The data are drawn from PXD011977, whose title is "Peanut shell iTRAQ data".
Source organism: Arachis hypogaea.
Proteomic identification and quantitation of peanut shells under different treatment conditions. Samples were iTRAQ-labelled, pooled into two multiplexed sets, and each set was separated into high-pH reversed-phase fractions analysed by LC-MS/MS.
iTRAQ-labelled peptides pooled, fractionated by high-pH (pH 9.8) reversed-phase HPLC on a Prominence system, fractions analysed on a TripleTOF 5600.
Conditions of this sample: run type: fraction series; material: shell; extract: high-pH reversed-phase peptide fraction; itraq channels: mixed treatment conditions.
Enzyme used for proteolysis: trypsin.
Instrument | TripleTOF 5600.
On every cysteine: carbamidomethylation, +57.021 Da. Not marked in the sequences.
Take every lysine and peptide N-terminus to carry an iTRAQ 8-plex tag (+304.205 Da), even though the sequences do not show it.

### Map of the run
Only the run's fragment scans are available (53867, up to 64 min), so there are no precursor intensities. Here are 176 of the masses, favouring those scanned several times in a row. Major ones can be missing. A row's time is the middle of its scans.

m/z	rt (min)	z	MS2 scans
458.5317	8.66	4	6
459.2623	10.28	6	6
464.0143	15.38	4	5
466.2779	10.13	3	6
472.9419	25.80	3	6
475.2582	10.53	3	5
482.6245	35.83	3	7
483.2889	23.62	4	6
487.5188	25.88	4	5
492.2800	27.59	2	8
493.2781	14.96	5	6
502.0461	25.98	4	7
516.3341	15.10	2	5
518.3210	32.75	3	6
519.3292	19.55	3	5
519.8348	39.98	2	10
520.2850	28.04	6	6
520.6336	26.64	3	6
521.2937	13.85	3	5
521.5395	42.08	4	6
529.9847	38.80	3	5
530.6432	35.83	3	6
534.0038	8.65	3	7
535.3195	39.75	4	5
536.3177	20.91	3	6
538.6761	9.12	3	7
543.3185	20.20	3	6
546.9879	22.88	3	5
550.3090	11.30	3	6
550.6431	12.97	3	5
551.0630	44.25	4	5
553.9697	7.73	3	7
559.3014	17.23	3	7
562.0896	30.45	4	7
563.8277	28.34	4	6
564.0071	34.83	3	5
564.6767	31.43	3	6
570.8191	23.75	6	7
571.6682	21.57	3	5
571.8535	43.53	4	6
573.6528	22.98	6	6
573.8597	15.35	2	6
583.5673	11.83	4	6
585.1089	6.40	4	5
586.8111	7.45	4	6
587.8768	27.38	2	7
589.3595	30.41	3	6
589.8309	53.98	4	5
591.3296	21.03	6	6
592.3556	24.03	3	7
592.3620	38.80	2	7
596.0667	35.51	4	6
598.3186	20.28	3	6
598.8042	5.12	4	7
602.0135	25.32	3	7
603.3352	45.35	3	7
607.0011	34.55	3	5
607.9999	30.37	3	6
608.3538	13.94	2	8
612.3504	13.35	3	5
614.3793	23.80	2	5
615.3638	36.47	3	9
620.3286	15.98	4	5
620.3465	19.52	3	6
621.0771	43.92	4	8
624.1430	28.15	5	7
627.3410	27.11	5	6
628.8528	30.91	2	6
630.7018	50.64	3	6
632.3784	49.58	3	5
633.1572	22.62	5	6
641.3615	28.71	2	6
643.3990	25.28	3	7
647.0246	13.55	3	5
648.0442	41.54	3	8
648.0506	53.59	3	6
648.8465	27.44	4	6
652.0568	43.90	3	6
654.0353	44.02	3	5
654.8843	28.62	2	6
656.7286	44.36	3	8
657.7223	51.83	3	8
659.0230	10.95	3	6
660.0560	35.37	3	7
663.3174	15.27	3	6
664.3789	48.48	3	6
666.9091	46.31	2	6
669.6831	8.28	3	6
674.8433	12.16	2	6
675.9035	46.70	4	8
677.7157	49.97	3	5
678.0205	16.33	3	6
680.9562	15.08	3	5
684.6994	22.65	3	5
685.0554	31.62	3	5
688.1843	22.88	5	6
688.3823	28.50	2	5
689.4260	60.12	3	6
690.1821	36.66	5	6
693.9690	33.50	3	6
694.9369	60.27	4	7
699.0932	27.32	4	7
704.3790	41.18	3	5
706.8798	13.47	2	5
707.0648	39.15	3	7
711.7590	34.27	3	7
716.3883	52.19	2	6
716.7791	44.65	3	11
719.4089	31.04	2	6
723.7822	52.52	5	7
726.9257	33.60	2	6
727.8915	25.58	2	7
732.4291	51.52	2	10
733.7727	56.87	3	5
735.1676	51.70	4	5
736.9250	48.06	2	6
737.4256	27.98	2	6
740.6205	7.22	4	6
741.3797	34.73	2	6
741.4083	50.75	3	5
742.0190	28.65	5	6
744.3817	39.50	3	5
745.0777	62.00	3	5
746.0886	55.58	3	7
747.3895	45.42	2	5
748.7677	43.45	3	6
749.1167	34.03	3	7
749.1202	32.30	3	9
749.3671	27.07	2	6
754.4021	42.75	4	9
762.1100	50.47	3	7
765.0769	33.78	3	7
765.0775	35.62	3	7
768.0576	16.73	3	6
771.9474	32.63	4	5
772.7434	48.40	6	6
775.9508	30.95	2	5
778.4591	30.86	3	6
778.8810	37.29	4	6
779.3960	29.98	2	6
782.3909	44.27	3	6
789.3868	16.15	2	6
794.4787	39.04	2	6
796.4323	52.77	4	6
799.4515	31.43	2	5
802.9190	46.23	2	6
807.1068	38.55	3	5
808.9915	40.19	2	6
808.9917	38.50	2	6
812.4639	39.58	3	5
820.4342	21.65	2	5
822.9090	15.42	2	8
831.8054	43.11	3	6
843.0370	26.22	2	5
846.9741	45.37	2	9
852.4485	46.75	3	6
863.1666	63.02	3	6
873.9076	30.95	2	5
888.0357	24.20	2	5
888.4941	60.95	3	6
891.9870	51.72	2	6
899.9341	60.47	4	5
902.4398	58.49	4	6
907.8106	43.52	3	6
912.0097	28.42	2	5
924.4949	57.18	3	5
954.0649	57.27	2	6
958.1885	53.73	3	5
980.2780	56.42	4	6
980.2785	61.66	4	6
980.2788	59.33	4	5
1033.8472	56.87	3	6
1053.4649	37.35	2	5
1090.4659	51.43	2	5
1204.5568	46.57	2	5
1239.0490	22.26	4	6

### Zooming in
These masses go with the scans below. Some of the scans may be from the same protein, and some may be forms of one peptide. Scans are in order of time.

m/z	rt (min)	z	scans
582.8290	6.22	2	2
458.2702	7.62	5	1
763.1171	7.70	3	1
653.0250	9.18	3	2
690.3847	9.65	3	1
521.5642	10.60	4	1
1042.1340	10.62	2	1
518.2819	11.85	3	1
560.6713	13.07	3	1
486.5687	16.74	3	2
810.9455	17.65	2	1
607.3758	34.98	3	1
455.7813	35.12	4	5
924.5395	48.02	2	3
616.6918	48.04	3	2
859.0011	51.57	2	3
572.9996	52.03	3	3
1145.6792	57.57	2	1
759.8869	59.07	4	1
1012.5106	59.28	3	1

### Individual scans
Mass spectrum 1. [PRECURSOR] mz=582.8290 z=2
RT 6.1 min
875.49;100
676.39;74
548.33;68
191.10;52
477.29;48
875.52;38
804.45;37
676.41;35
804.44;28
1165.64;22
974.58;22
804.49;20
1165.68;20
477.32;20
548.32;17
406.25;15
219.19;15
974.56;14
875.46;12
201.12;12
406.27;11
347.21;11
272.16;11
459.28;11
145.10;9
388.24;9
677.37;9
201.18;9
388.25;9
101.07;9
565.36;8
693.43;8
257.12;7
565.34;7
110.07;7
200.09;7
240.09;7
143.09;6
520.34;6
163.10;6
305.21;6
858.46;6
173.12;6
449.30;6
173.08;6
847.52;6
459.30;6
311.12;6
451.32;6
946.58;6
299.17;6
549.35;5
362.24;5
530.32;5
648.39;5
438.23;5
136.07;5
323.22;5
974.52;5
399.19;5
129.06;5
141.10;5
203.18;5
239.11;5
Annotation: 191.10 y2+ | 406.27 b1+ | 477.29 b2+ | 548.33 b3+ | 676.39 b4+ | 804.45 b5+ | 875.49 b6+ | 974.56 b7+ | 272.16 y3-H2O+ | 459.28 b2-H2O+ | 530.32 b3-H2O+ | 858.46 b6-NH3+ | 449.30 a2+ | 520.34 a3+ | 648.39 a4+ | 201.12 internal VT | 399.19 internal AAQQ | 305.21 tag ion
Proposed peptides: {"TAAQQAVTA": 0.99}
Source protein: a variant or close relative of 40S ribosomal protein S4 (Ahy_B09g098635, A0A444XRT3)

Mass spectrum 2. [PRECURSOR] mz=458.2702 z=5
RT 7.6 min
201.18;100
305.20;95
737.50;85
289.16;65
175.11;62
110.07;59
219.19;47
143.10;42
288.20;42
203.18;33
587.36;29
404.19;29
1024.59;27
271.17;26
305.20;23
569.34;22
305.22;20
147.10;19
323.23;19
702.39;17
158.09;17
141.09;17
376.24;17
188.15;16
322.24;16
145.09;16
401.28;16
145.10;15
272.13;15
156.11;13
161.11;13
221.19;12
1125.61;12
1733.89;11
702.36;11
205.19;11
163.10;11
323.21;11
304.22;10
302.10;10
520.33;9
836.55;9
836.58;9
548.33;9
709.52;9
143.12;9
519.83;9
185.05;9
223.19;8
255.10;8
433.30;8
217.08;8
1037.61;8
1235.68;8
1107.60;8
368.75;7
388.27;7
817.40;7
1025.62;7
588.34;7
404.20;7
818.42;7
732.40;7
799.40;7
Annotation: 288.20 y2+ | 401.28 y3+ | 587.36 y5+ | 702.39 y6+ | 817.40 y7+ | 737.50 b1+ | 836.58 b2+ | 519.83 b4++ | 158.09 y1-NH3+ | 271.17 y2-NH3+ | 569.34 y5-H2O+ | 799.40 y7-H2O+ | 709.52 a1+ | 302.10 internal DEG | 520.33 b4++ M+1
Proposed peptides: {"KVSDKDDEGIIR": 0.99}
Source protein: a variant or close relative of Protein argonaute (Ahy_A04g021608, A0A445DKX9)

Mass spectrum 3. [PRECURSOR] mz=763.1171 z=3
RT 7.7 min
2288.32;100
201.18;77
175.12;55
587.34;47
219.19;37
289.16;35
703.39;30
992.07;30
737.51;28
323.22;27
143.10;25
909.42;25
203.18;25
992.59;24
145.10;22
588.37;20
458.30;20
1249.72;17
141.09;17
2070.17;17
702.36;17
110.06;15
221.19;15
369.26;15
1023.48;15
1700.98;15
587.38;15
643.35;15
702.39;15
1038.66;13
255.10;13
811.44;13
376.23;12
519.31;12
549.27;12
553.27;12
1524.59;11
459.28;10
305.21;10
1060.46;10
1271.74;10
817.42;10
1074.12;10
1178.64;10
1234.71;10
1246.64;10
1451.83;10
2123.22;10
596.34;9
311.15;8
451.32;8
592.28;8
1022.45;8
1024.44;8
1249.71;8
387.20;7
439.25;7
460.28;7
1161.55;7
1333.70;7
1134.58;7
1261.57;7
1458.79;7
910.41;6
Annotation: 175.12 y1+ | 458.30 y4+ | 587.34 y5+ | 702.36 y6+ | 817.42 y7+ | 1249.71 y8+ | 737.51 b1+ | 369.26 b1++ | 1038.66 b4+ | 1700.98 b7+ | 992.07 b10-NH3++
Proposed peptides: {"KVSDKDDEGIIR": 0.90}
Source protein: a variant or close relative of Protein argonaute (Ahy_A04g021608, A0A445DKX9)

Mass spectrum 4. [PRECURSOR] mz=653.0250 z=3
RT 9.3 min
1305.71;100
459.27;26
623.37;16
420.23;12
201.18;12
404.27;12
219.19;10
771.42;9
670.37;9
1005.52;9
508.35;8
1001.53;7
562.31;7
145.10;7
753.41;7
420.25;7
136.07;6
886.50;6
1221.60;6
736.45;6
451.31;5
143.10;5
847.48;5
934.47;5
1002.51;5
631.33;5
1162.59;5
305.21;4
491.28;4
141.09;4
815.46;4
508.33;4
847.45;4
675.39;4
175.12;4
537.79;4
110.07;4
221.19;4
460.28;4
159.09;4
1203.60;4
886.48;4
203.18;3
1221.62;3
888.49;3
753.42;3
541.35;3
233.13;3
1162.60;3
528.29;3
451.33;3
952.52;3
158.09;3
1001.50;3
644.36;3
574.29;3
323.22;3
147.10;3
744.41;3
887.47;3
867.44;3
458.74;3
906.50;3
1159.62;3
Annotation: 451.33 y1+ | 508.35 y2+ | 623.37 y3+ | 736.45 y4+ | 952.52 y6+ | 404.27 b1+ | 541.35 b2+ | 670.37 b3+ | 771.42 b4+ | 934.47 b5+ | 1005.52 b6+ | 1221.60 b8+ | 847.48 y5-H2O+ | 753.42 b4-H2O+ | 458.74 b5-H2O++ | 537.79 b7-H2O++ | 1203.60 b8-H2O+ | 305.21 tag ion
Proposed peptides: {"VHETYASELN(+0.98)GK": 0.95}
Source protein: Protein argonaute (Ahy_A04g021608, A0A445DKX9)

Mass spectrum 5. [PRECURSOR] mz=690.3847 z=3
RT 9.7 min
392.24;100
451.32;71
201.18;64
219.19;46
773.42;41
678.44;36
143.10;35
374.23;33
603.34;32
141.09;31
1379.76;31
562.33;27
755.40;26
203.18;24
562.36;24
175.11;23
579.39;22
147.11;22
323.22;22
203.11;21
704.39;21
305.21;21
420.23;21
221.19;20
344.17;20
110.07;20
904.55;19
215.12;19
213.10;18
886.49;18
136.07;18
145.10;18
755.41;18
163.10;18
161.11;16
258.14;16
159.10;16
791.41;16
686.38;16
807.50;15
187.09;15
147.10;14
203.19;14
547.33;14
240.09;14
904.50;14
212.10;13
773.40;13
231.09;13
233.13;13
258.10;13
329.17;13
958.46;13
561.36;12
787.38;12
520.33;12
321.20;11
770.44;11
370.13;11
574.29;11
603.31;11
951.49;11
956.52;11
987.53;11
Annotation: 451.32 y1+ | 579.39 y2+ | 678.44 y3+ | 807.50 y4+ | 392.24 b1+ | 603.34 b3+ | 704.39 b4+ | 791.41 b5+ | 904.50 b6+ | 561.36 y2-H2O+ | 562.36 y2-NH3+ | 686.38 b4-H2O+ | 773.40 b5-H2O+ | 886.49 b6-H2O+ | 987.53 b7-H2O+ | 305.21 tag ion
Proposed peptides: {"SPNTSLTEQEVQK": 0.99}
Source protein: 4-coumarate--CoA ligase-like (Ahy_A03g016939, A0A445E4U5)

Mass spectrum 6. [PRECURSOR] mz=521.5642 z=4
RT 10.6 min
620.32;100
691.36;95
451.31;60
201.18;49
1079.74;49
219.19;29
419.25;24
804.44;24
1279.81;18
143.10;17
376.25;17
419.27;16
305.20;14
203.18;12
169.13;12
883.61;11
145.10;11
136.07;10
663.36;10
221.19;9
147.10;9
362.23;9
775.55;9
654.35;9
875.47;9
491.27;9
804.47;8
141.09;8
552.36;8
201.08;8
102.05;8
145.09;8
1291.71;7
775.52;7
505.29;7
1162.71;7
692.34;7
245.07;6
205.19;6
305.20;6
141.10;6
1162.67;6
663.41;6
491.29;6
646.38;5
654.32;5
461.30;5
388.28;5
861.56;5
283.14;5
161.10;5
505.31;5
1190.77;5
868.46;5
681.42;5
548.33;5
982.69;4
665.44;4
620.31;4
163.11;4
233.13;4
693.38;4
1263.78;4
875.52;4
Annotation: 451.31 y1+ | 883.61 y2+ | 982.69 y3+ | 1079.74 y4+ | 1279.81 y6+ | 376.25 b1+ | 505.29 b2+ | 620.32 b3+ | 691.36 b4+ | 804.44 b5+ | 875.47 b6+ | 1190.77 y5-H2O+ | 663.36 a4+ | 245.07 internal ED
Proposed peptides: {"AEDALAEPVKK": 0.99}
Source protein: Protein argonaute (Ahy_A04g021608, A0A445DKX9)

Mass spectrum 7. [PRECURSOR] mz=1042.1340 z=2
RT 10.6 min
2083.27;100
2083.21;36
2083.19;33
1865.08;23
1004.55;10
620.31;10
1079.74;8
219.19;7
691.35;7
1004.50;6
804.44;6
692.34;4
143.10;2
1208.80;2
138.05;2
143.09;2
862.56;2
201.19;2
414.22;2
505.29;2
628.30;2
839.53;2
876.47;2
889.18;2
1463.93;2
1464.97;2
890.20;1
The same neutral mass as scan 6, at another charge and at about the same time. Recurring here: that scan's b2+, b3+, b4+, b5+ and y4+.
Annotation: 1079.74 y4+ | 1208.80 y5+ | 1463.93 y8+ | 505.29 b2+ | 620.31 b3+ | 691.35 b4+ | 804.44 b5+ | 1004.50 b7+
Proposed peptides: {"AEDALAEPVKK": 0.99}
Source protein: Protein argonaute (Ahy_A04g021608, A0A445DKX9)

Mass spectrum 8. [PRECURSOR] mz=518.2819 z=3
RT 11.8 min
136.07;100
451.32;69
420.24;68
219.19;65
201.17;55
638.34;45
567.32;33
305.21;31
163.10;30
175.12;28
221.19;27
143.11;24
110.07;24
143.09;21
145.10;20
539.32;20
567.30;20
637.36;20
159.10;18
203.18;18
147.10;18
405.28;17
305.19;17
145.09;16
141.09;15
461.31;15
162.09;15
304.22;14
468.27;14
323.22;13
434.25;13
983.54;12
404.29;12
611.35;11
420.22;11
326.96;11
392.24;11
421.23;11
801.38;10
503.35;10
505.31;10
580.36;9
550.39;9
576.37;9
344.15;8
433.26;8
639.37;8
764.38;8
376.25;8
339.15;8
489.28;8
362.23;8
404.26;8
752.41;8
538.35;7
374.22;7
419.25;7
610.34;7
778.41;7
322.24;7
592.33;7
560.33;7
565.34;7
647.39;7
Annotation: 451.32 y1+ | 580.36 y2+ | 752.41 y4+ | 567.30 y7++ | 420.24 b1+ | 638.34 b3+ | 392.24 a1+ | 539.32 a2+ | 610.34 a3+
Proposed peptides: {"DFAYDGEK": 0.98}
Source protein: Protein argonaute (Ahy_A04g021608, A0A445DKX9)

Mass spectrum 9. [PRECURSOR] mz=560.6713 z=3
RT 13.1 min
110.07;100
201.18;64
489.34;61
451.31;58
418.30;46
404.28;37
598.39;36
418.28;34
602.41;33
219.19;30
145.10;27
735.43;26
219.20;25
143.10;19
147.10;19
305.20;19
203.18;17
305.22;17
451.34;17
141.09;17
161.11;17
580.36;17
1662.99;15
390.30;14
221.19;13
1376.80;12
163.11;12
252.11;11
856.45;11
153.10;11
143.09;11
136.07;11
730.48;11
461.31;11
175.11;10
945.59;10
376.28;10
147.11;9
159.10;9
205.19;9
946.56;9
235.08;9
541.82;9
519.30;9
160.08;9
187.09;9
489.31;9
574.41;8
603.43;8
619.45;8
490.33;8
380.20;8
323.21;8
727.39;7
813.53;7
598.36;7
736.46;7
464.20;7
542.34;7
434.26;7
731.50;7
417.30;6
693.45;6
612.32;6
Annotation: 451.31 y1+ | 598.39 y2+ | 418.30 b1+ | 489.34 b2+ | 602.41 b3+ | 730.48 b4+ | 541.82 b7++ | 813.53 b5-H2O+ | 390.30 a1+ | 305.22 tag ion
Proposed peptides: {"IALQTNHFK": 0.99}
Source protein: Protein argonaute (Ahy_A04g021608, A0A445DKX9)

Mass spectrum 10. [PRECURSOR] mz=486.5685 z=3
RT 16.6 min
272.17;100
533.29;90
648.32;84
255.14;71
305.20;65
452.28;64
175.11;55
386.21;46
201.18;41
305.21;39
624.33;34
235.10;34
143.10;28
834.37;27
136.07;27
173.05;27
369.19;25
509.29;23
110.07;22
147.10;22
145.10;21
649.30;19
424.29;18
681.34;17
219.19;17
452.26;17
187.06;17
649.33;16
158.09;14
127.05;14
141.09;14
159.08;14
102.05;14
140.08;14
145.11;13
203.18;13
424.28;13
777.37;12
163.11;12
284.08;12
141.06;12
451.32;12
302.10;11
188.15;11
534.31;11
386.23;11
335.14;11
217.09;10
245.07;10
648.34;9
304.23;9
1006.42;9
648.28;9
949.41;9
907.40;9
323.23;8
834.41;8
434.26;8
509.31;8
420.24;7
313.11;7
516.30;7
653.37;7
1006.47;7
Annotation: 272.17 y2+ | 386.21 y3+ | 533.29 y4+ | 648.32 y5+ | 834.37 y7+ | 949.41 y8+ | 1006.42 y9+ | 452.28 b1+ | 509.31 b2+ | 624.33 b3+ | 681.34 b4+ | 369.19 y3-NH3+ | 907.40 b6-H2O+ | 424.29 a1+ | 302.10 internal N(+0.98)GE
Proposed peptides: {"FGN(+0.98)GEDFNPR": 0.99}
Source protein: a variant or close relative of Protein argonaute (Ahy_A04g021608, A0A445DKX9)

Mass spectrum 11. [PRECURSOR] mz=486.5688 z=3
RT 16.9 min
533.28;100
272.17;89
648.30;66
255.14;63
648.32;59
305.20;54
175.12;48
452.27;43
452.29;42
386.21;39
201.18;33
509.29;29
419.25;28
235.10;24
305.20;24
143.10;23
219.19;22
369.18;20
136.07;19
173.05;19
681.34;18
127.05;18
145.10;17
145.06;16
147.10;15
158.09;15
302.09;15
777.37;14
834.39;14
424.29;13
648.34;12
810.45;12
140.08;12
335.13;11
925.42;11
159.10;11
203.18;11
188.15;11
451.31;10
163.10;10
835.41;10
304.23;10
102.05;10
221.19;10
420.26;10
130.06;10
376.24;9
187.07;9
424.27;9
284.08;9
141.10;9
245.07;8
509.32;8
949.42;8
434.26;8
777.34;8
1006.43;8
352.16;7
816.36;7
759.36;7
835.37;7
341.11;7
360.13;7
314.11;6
The same precursor as scan 10 and at about the same time. Recurring here: that scan's b1+, b4+, y2+, y3+, y4+, y5+, y7+ and y9+.
Annotation: 175.12 y1+ | 272.17 y2+ | 386.21 y3+ | 533.28 y4+ | 648.32 y5+ | 777.34 y6+ | 834.39 y7+ | 1006.43 y9+ | 452.29 b1+ | 509.29 b2+ | 681.34 b4+ | 925.42 b6+ | 158.09 y1-NH3+ | 255.14 y2-NH3+ | 369.18 y3-NH3+ | 816.36 y7-H2O+ | 424.29 a1+ | 245.07 internal ED | 302.09 internal N(+0.98)GE
Proposed peptides: {"FGN(+0.98)GEDFNPR": 0.95}
Source protein: a variant or close relative of Protein argonaute (Ahy_A04g021608, A0A445DKX9)

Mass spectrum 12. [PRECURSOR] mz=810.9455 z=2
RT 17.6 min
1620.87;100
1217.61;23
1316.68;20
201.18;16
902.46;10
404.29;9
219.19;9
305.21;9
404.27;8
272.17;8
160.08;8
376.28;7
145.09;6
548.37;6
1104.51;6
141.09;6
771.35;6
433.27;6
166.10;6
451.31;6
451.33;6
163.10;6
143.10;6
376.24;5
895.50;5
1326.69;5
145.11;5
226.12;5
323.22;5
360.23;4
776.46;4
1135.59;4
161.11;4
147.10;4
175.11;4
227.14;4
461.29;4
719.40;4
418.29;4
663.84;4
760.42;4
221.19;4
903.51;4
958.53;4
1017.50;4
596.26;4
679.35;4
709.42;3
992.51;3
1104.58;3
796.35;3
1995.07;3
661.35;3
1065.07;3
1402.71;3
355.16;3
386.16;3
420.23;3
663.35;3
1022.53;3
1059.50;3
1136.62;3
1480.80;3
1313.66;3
Annotation: 272.17 y2+ | 902.46 y8+ | 1017.50 y9+ | 1104.51 y10+ | 1217.61 y11+ | 404.29 b1+ | 776.46 b5+ | 1135.59 b8+ | 376.28 a1+
Proposed peptides: {"VLSDGTEETLPR": 0.90}
Source protein: Glutaredoxin-like protein (Ahy_A07g033660, A0A445BT16)

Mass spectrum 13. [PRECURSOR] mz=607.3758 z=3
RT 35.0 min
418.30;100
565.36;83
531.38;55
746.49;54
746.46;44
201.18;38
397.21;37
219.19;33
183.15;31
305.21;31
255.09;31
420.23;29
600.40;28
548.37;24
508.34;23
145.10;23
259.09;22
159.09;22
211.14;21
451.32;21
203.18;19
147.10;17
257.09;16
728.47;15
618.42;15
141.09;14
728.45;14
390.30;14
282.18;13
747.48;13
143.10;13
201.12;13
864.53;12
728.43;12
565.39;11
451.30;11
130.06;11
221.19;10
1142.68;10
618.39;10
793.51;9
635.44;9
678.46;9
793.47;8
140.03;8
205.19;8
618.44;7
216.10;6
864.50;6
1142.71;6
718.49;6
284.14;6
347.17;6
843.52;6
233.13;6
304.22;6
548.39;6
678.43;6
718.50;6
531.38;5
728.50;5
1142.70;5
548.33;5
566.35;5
Annotation: 451.32 y1+ | 508.34 y2+ | 565.36 y3+ | 678.43 y4+ | 793.47 y5+ | 864.50 y6+ | 418.30 b1+ | 531.38 b2+ | 618.42 b3+ | 746.46 b4+ | 843.52 b5+ | 1142.68 b8+ | 548.33 y3-NH3+ | 600.40 b3-H2O+ | 728.45 b4-H2O+ | 390.30 a1+ | 305.21 tag ion
Proposed peptides: {"ILSQPLADIGGK": 0.99}
Source protein: Porphobilinogen deaminase, chloroplastic (Ahy_A05g024754, A0A445D6W1)

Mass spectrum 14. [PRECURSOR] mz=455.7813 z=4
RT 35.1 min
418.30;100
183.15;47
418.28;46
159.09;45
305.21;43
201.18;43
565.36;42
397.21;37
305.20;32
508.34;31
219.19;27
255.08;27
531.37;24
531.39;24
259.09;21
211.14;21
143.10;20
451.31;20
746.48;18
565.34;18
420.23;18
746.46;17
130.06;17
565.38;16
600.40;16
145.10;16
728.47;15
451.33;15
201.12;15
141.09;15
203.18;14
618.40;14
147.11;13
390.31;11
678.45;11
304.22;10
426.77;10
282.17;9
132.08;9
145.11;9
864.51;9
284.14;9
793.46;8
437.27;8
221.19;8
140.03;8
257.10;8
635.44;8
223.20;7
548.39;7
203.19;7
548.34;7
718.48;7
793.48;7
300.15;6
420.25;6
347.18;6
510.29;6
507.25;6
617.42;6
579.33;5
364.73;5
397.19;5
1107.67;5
The same neutral mass as scan 13, at another charge and at about the same time. The peaks in common include that scan's b2+, b3+, b4+, y1+, y2+, y3+, y5+ and y6+.
Annotation: 451.31 y1+ | 508.34 y2+ | 565.36 y3+ | 678.45 y4+ | 793.48 y5+ | 864.51 y6+ | 418.30 b1+ | 531.37 b2+ | 618.40 b3+ | 746.46 b4+ | 548.34 y3-NH3+ | 600.40 b3-H2O+ | 728.47 b4-H2O+ | 390.31 a1+ | 397.21 internal PLAD | 510.29 internal PLADI
Proposed peptides: {"ILSQPLADIGGK": 0.99}
Source protein: Porphobilinogen deaminase, chloroplastic (Ahy_A05g024754, A0A445D6W1)

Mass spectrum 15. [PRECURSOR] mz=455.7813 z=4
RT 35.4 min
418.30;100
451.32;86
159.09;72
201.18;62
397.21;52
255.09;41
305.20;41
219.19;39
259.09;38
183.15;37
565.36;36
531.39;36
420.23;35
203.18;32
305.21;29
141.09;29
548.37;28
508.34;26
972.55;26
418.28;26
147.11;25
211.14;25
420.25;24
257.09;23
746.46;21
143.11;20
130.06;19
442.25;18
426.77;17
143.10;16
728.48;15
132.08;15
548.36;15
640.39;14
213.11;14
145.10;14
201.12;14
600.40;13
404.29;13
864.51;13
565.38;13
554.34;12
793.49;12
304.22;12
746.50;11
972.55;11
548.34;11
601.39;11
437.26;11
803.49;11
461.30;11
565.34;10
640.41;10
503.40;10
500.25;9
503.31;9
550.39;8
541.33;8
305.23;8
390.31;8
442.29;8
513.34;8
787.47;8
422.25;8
The same precursor as scan 14 and at about the same time. The peaks in common include scan 14's b1+, b2+, y1+, y2+, y3+, y5+ and y6+.
Annotation: 451.32 y1+ | 508.34 y2+ | 565.36 y3+ | 793.49 y5+ | 864.51 y6+ | 418.30 b1+ | 531.39 b2+ | 548.34 y3-NH3+ | 600.40 b3-H2O+ | 397.21 internal PLAD
Proposed peptides: {"ILSQPLADIGGK": 0.99}
Source protein: Porphobilinogen deaminase, chloroplastic (Ahy_A05g024754, A0A445D6W1)

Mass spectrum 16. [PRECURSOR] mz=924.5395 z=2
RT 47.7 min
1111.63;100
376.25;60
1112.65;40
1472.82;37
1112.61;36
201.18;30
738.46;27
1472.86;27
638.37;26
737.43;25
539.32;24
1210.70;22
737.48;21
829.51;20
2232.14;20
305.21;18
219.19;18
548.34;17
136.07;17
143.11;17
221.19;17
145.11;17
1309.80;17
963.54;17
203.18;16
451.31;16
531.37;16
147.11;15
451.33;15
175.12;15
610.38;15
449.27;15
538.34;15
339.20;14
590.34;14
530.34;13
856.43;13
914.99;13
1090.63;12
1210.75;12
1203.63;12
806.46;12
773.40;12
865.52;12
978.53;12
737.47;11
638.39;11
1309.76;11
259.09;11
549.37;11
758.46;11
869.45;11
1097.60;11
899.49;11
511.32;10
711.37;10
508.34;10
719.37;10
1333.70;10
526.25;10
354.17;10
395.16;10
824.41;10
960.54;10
Annotation: 175.12 y1+ | 530.34 y4+ | 758.46 y6+ | 1111.63 y9+ | 1210.70 y10+ | 1309.76 y11+ | 1472.82 y12+ | 376.25 b1+ | 539.32 b2+ | 638.39 b3+ | 737.47 b4+ | 1090.63 b7+ | 511.32 a2+ | 610.38 a3+
Proposed peptides: {"AYVVPQQVEELLR": 0.99}
Source protein: Nicotinate phosphoribosyltransferase (Ahy_A01g003656, A0A445ETV9)

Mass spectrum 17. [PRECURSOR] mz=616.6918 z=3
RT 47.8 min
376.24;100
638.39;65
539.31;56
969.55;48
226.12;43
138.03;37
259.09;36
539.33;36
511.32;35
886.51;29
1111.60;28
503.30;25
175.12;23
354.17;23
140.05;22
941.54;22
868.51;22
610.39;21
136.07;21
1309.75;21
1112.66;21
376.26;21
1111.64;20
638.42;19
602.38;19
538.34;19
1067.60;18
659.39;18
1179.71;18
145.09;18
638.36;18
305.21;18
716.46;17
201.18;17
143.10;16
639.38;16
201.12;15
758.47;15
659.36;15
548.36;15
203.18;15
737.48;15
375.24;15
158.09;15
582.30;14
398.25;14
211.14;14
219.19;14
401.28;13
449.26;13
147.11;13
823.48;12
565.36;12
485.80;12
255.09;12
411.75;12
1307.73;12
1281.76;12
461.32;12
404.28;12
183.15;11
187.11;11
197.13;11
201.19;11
The same neutral mass as scan 16, in a different charge state and at about the same time. The peaks in common include scan 16's b1+, b2+, b3+, y1+ and y11+.
Annotation: 175.12 y1+ | 401.28 y3+ | 659.36 y5+ | 886.51 y7+ | 1111.60 y9+ | 1309.75 y11+ | 376.24 b1+ | 539.31 b2+ | 638.39 b3+ | 158.09 y1-NH3+ | 868.51 y7-H2O+ | 511.32 a2+ | 610.39 a3+ | 354.17 internal PQQ | 136.07 Y immonium | 305.21 tag ion
Proposed peptides: {"AYVVPQQVEELLR": 0.99}
Source protein: Nicotinate phosphoribosyltransferase (Ahy_A01g003656, A0A445ETV9)

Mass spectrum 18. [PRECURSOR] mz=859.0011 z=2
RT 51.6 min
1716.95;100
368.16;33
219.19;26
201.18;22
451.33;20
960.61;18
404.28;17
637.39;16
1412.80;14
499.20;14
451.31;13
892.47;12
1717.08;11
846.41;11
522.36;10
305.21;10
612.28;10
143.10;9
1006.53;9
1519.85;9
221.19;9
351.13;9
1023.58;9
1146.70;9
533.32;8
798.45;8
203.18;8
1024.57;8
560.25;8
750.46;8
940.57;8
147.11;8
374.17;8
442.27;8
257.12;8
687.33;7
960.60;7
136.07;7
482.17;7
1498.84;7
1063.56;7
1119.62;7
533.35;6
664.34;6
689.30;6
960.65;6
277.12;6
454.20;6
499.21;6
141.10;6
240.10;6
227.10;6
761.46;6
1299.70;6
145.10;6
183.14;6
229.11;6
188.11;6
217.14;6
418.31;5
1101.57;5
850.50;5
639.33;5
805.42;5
Annotation: 451.33 y1+ | 404.28 b1+ | 533.32 b2+ | 892.47 b5+ | 1006.53 b6+ | 1119.62 b7+
Proposed peptides: {"VEMIDNLFK": 0.90}
Source protein: Protein argonaute (Ahy_A04g021608, A0A445DKX9)

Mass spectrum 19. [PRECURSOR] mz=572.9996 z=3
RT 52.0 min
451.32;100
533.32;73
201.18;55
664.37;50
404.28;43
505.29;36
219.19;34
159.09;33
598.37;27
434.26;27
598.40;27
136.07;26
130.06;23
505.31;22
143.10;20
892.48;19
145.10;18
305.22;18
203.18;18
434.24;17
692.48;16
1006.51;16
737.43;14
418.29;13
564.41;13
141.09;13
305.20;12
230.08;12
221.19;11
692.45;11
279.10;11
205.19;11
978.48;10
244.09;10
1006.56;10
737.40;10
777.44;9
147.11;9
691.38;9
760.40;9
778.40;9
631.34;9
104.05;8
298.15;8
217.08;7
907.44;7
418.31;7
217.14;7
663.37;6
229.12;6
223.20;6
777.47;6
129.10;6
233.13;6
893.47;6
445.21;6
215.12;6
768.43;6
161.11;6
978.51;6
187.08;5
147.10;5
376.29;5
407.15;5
The same neutral mass as scan 18, at another charge and at about the same time. Shared peaks include that scan's b1+, b2+, b5+, b6+ and y1+.
Annotation: 451.32 y1+ | 404.28 b1+ | 533.32 b2+ | 664.37 b3+ | 777.44 b4+ | 892.48 b5+ | 1006.51 b6+ | 376.29 a1+ | 104.05 M immonium
Proposed peptides: {"VEMIDNLFK": 0.99}
Source protein: Protein argonaute (Ahy_A04g021608, A0A445DKX9)

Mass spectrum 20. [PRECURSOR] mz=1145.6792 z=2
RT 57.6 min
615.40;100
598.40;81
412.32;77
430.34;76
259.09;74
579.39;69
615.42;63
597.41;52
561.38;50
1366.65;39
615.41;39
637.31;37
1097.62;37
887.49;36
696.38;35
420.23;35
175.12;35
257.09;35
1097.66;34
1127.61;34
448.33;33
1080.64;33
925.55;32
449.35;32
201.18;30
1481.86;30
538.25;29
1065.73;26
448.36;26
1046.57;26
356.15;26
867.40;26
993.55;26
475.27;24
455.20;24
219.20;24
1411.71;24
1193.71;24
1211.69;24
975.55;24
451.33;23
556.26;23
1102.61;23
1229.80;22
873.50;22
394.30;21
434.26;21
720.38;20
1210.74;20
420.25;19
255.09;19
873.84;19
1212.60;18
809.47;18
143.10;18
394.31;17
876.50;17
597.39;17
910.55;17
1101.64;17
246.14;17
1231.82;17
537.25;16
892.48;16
Annotation: 175.12 y1+ | 887.49 y8+ | 1097.62 y10+ | 1481.86 y14+ | 696.38 b3+ | 809.47 b4+ | 1080.64 b7+ | 1193.71 b8+
Proposed peptides: {"DLYLTGLLPIPMNSIGLR": 0.90}
Source protein: Protein Ycf2 (ycf2, A0A158UT93)

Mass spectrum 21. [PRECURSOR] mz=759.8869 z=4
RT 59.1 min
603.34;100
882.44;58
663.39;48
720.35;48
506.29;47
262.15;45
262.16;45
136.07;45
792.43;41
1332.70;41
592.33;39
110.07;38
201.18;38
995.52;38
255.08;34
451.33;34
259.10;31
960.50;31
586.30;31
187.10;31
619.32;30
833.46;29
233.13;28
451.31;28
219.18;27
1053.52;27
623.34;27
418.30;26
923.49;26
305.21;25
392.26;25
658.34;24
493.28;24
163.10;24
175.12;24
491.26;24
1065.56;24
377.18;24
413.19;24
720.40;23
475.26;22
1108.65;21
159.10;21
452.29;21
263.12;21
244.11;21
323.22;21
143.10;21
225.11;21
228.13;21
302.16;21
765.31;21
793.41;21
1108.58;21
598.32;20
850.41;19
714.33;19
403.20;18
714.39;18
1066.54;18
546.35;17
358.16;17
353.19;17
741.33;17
Annotation: 175.12 y1+ | 603.34 y5+ | 302.16 y5++ | 493.28 b2+ | 592.33 b3+ | 663.39 b4+ | 792.43 b5+ | 586.30 y5-NH3+ | 475.26 b2-H2O+ | 136.07 Y immonium | 305.21 tag ion
Proposed peptides: {"MGVAEMAAYGTVVNSFEELEPPYAR at M+1": 0.25}
Source protein: Glycosyltransferase (Ahy_A06g029067, A0A445CSC6), if the peptide is right

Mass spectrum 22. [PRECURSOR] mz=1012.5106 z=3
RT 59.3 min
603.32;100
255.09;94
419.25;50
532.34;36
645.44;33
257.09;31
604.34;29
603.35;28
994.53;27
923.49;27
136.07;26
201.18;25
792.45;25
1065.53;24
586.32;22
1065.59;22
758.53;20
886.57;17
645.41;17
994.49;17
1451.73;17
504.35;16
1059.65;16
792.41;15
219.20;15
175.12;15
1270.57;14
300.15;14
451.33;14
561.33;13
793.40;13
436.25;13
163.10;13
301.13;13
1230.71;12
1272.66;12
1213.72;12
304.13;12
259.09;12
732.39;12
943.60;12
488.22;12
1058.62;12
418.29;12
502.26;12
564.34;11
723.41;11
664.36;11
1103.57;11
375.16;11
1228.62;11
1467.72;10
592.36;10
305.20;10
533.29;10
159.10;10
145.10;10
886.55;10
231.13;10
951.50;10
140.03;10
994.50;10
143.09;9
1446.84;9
Annotation: 175.12 y1+ | 603.32 y5+ | 436.25 b1+ | 792.41 b5+ | 994.50 b7+ | 1065.53 b8+ | 1467.72 b12-H2O+ | 564.34 a3+ | 136.07 Y immonium
Proposed peptides: {"MGVAEMAAYGTVVNSFEELEPPYAR": 0.90}
Source protein: Glycosyltransferase (Ahy_A06g029067, A0A445CSC6)

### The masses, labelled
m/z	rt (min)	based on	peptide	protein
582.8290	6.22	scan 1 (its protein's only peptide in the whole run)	TAAQQAVTA	a variant or close relative of 40S ribosomal protein S4 (A0A444XRT3) (rests on one peptide)
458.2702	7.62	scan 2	KVSDKDDEGIIR	a variant or close relative of Protein argonaute (A0A445DKX9)
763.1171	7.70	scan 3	KVSDKDDEGIIR	a variant or close relative of Protein argonaute (A0A445DKX9)
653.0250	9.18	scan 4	VHETYASELN(+0.98)GK	Protein argonaute (A0A445DKX9)
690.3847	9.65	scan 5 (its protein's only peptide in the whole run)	SPNTSLTEQEVQK	4-coumarate--CoA ligase-like (A0A445E4U5) (rests on one peptide)
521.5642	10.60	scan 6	AEDALAEPVKK	Protein argonaute (A0A445DKX9)
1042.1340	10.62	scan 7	AEDALAEPVKK	Protein argonaute (A0A445DKX9)
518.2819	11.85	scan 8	DFAYDGEK	Protein argonaute (A0A445DKX9)
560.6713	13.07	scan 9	IALQTNHFK	Protein argonaute (A0A445DKX9)
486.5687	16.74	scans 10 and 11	FGN(+0.98)GEDFNPR	a variant or close relative of Protein argonaute (A0A445DKX9)
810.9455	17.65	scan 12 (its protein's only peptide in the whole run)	VLSDGTEETLPR	Glutaredoxin-like protein (A0A445BT16) (rests on one peptide)
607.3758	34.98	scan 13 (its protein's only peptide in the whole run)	ILSQPLADIGGK	Porphobilinogen deaminase, chloroplastic (A0A445D6W1) (rests on one peptide)
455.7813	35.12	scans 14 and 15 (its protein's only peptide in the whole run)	ILSQPLADIGGK	Porphobilinogen deaminase, chloroplastic (A0A445D6W1) (rests on one peptide)
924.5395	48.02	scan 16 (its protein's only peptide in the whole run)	AYVVPQQVEELLR	Nicotinate phosphoribosyltransferase (A0A445ETV9) (rests on one peptide)
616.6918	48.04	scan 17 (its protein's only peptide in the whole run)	AYVVPQQVEELLR	Nicotinate phosphoribosyltransferase (A0A445ETV9) (rests on one peptide)
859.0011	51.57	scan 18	VEMIDNLFK	Protein argonaute (A0A445DKX9)
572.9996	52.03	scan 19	VEMIDNLFK	Protein argonaute (A0A445DKX9)
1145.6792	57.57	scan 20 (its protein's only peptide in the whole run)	DLYLTGLLPIPMNSIGLR	ycf2 (rests on one peptide)
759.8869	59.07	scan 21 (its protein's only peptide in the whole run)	MGVAEMAAYGTVVNSFEELEPPYAR at M+1 (only a guess)	Glycosyltransferase (A0A445CSC6), if the peptide is right (rests on one peptide)
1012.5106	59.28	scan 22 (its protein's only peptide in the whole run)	MGVAEMAAYGTVVNSFEELEPPYAR	Glycosyltransferase (A0A445CSC6) (rests on one peptide)

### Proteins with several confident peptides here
- Scans 2, 3, 4, 6, 7, 8, 9, 10, 11, 18 and 19: 7 peptides of Protein argonaute (Ahy_A04g021608, A0A445DKX9) or of its close relatives.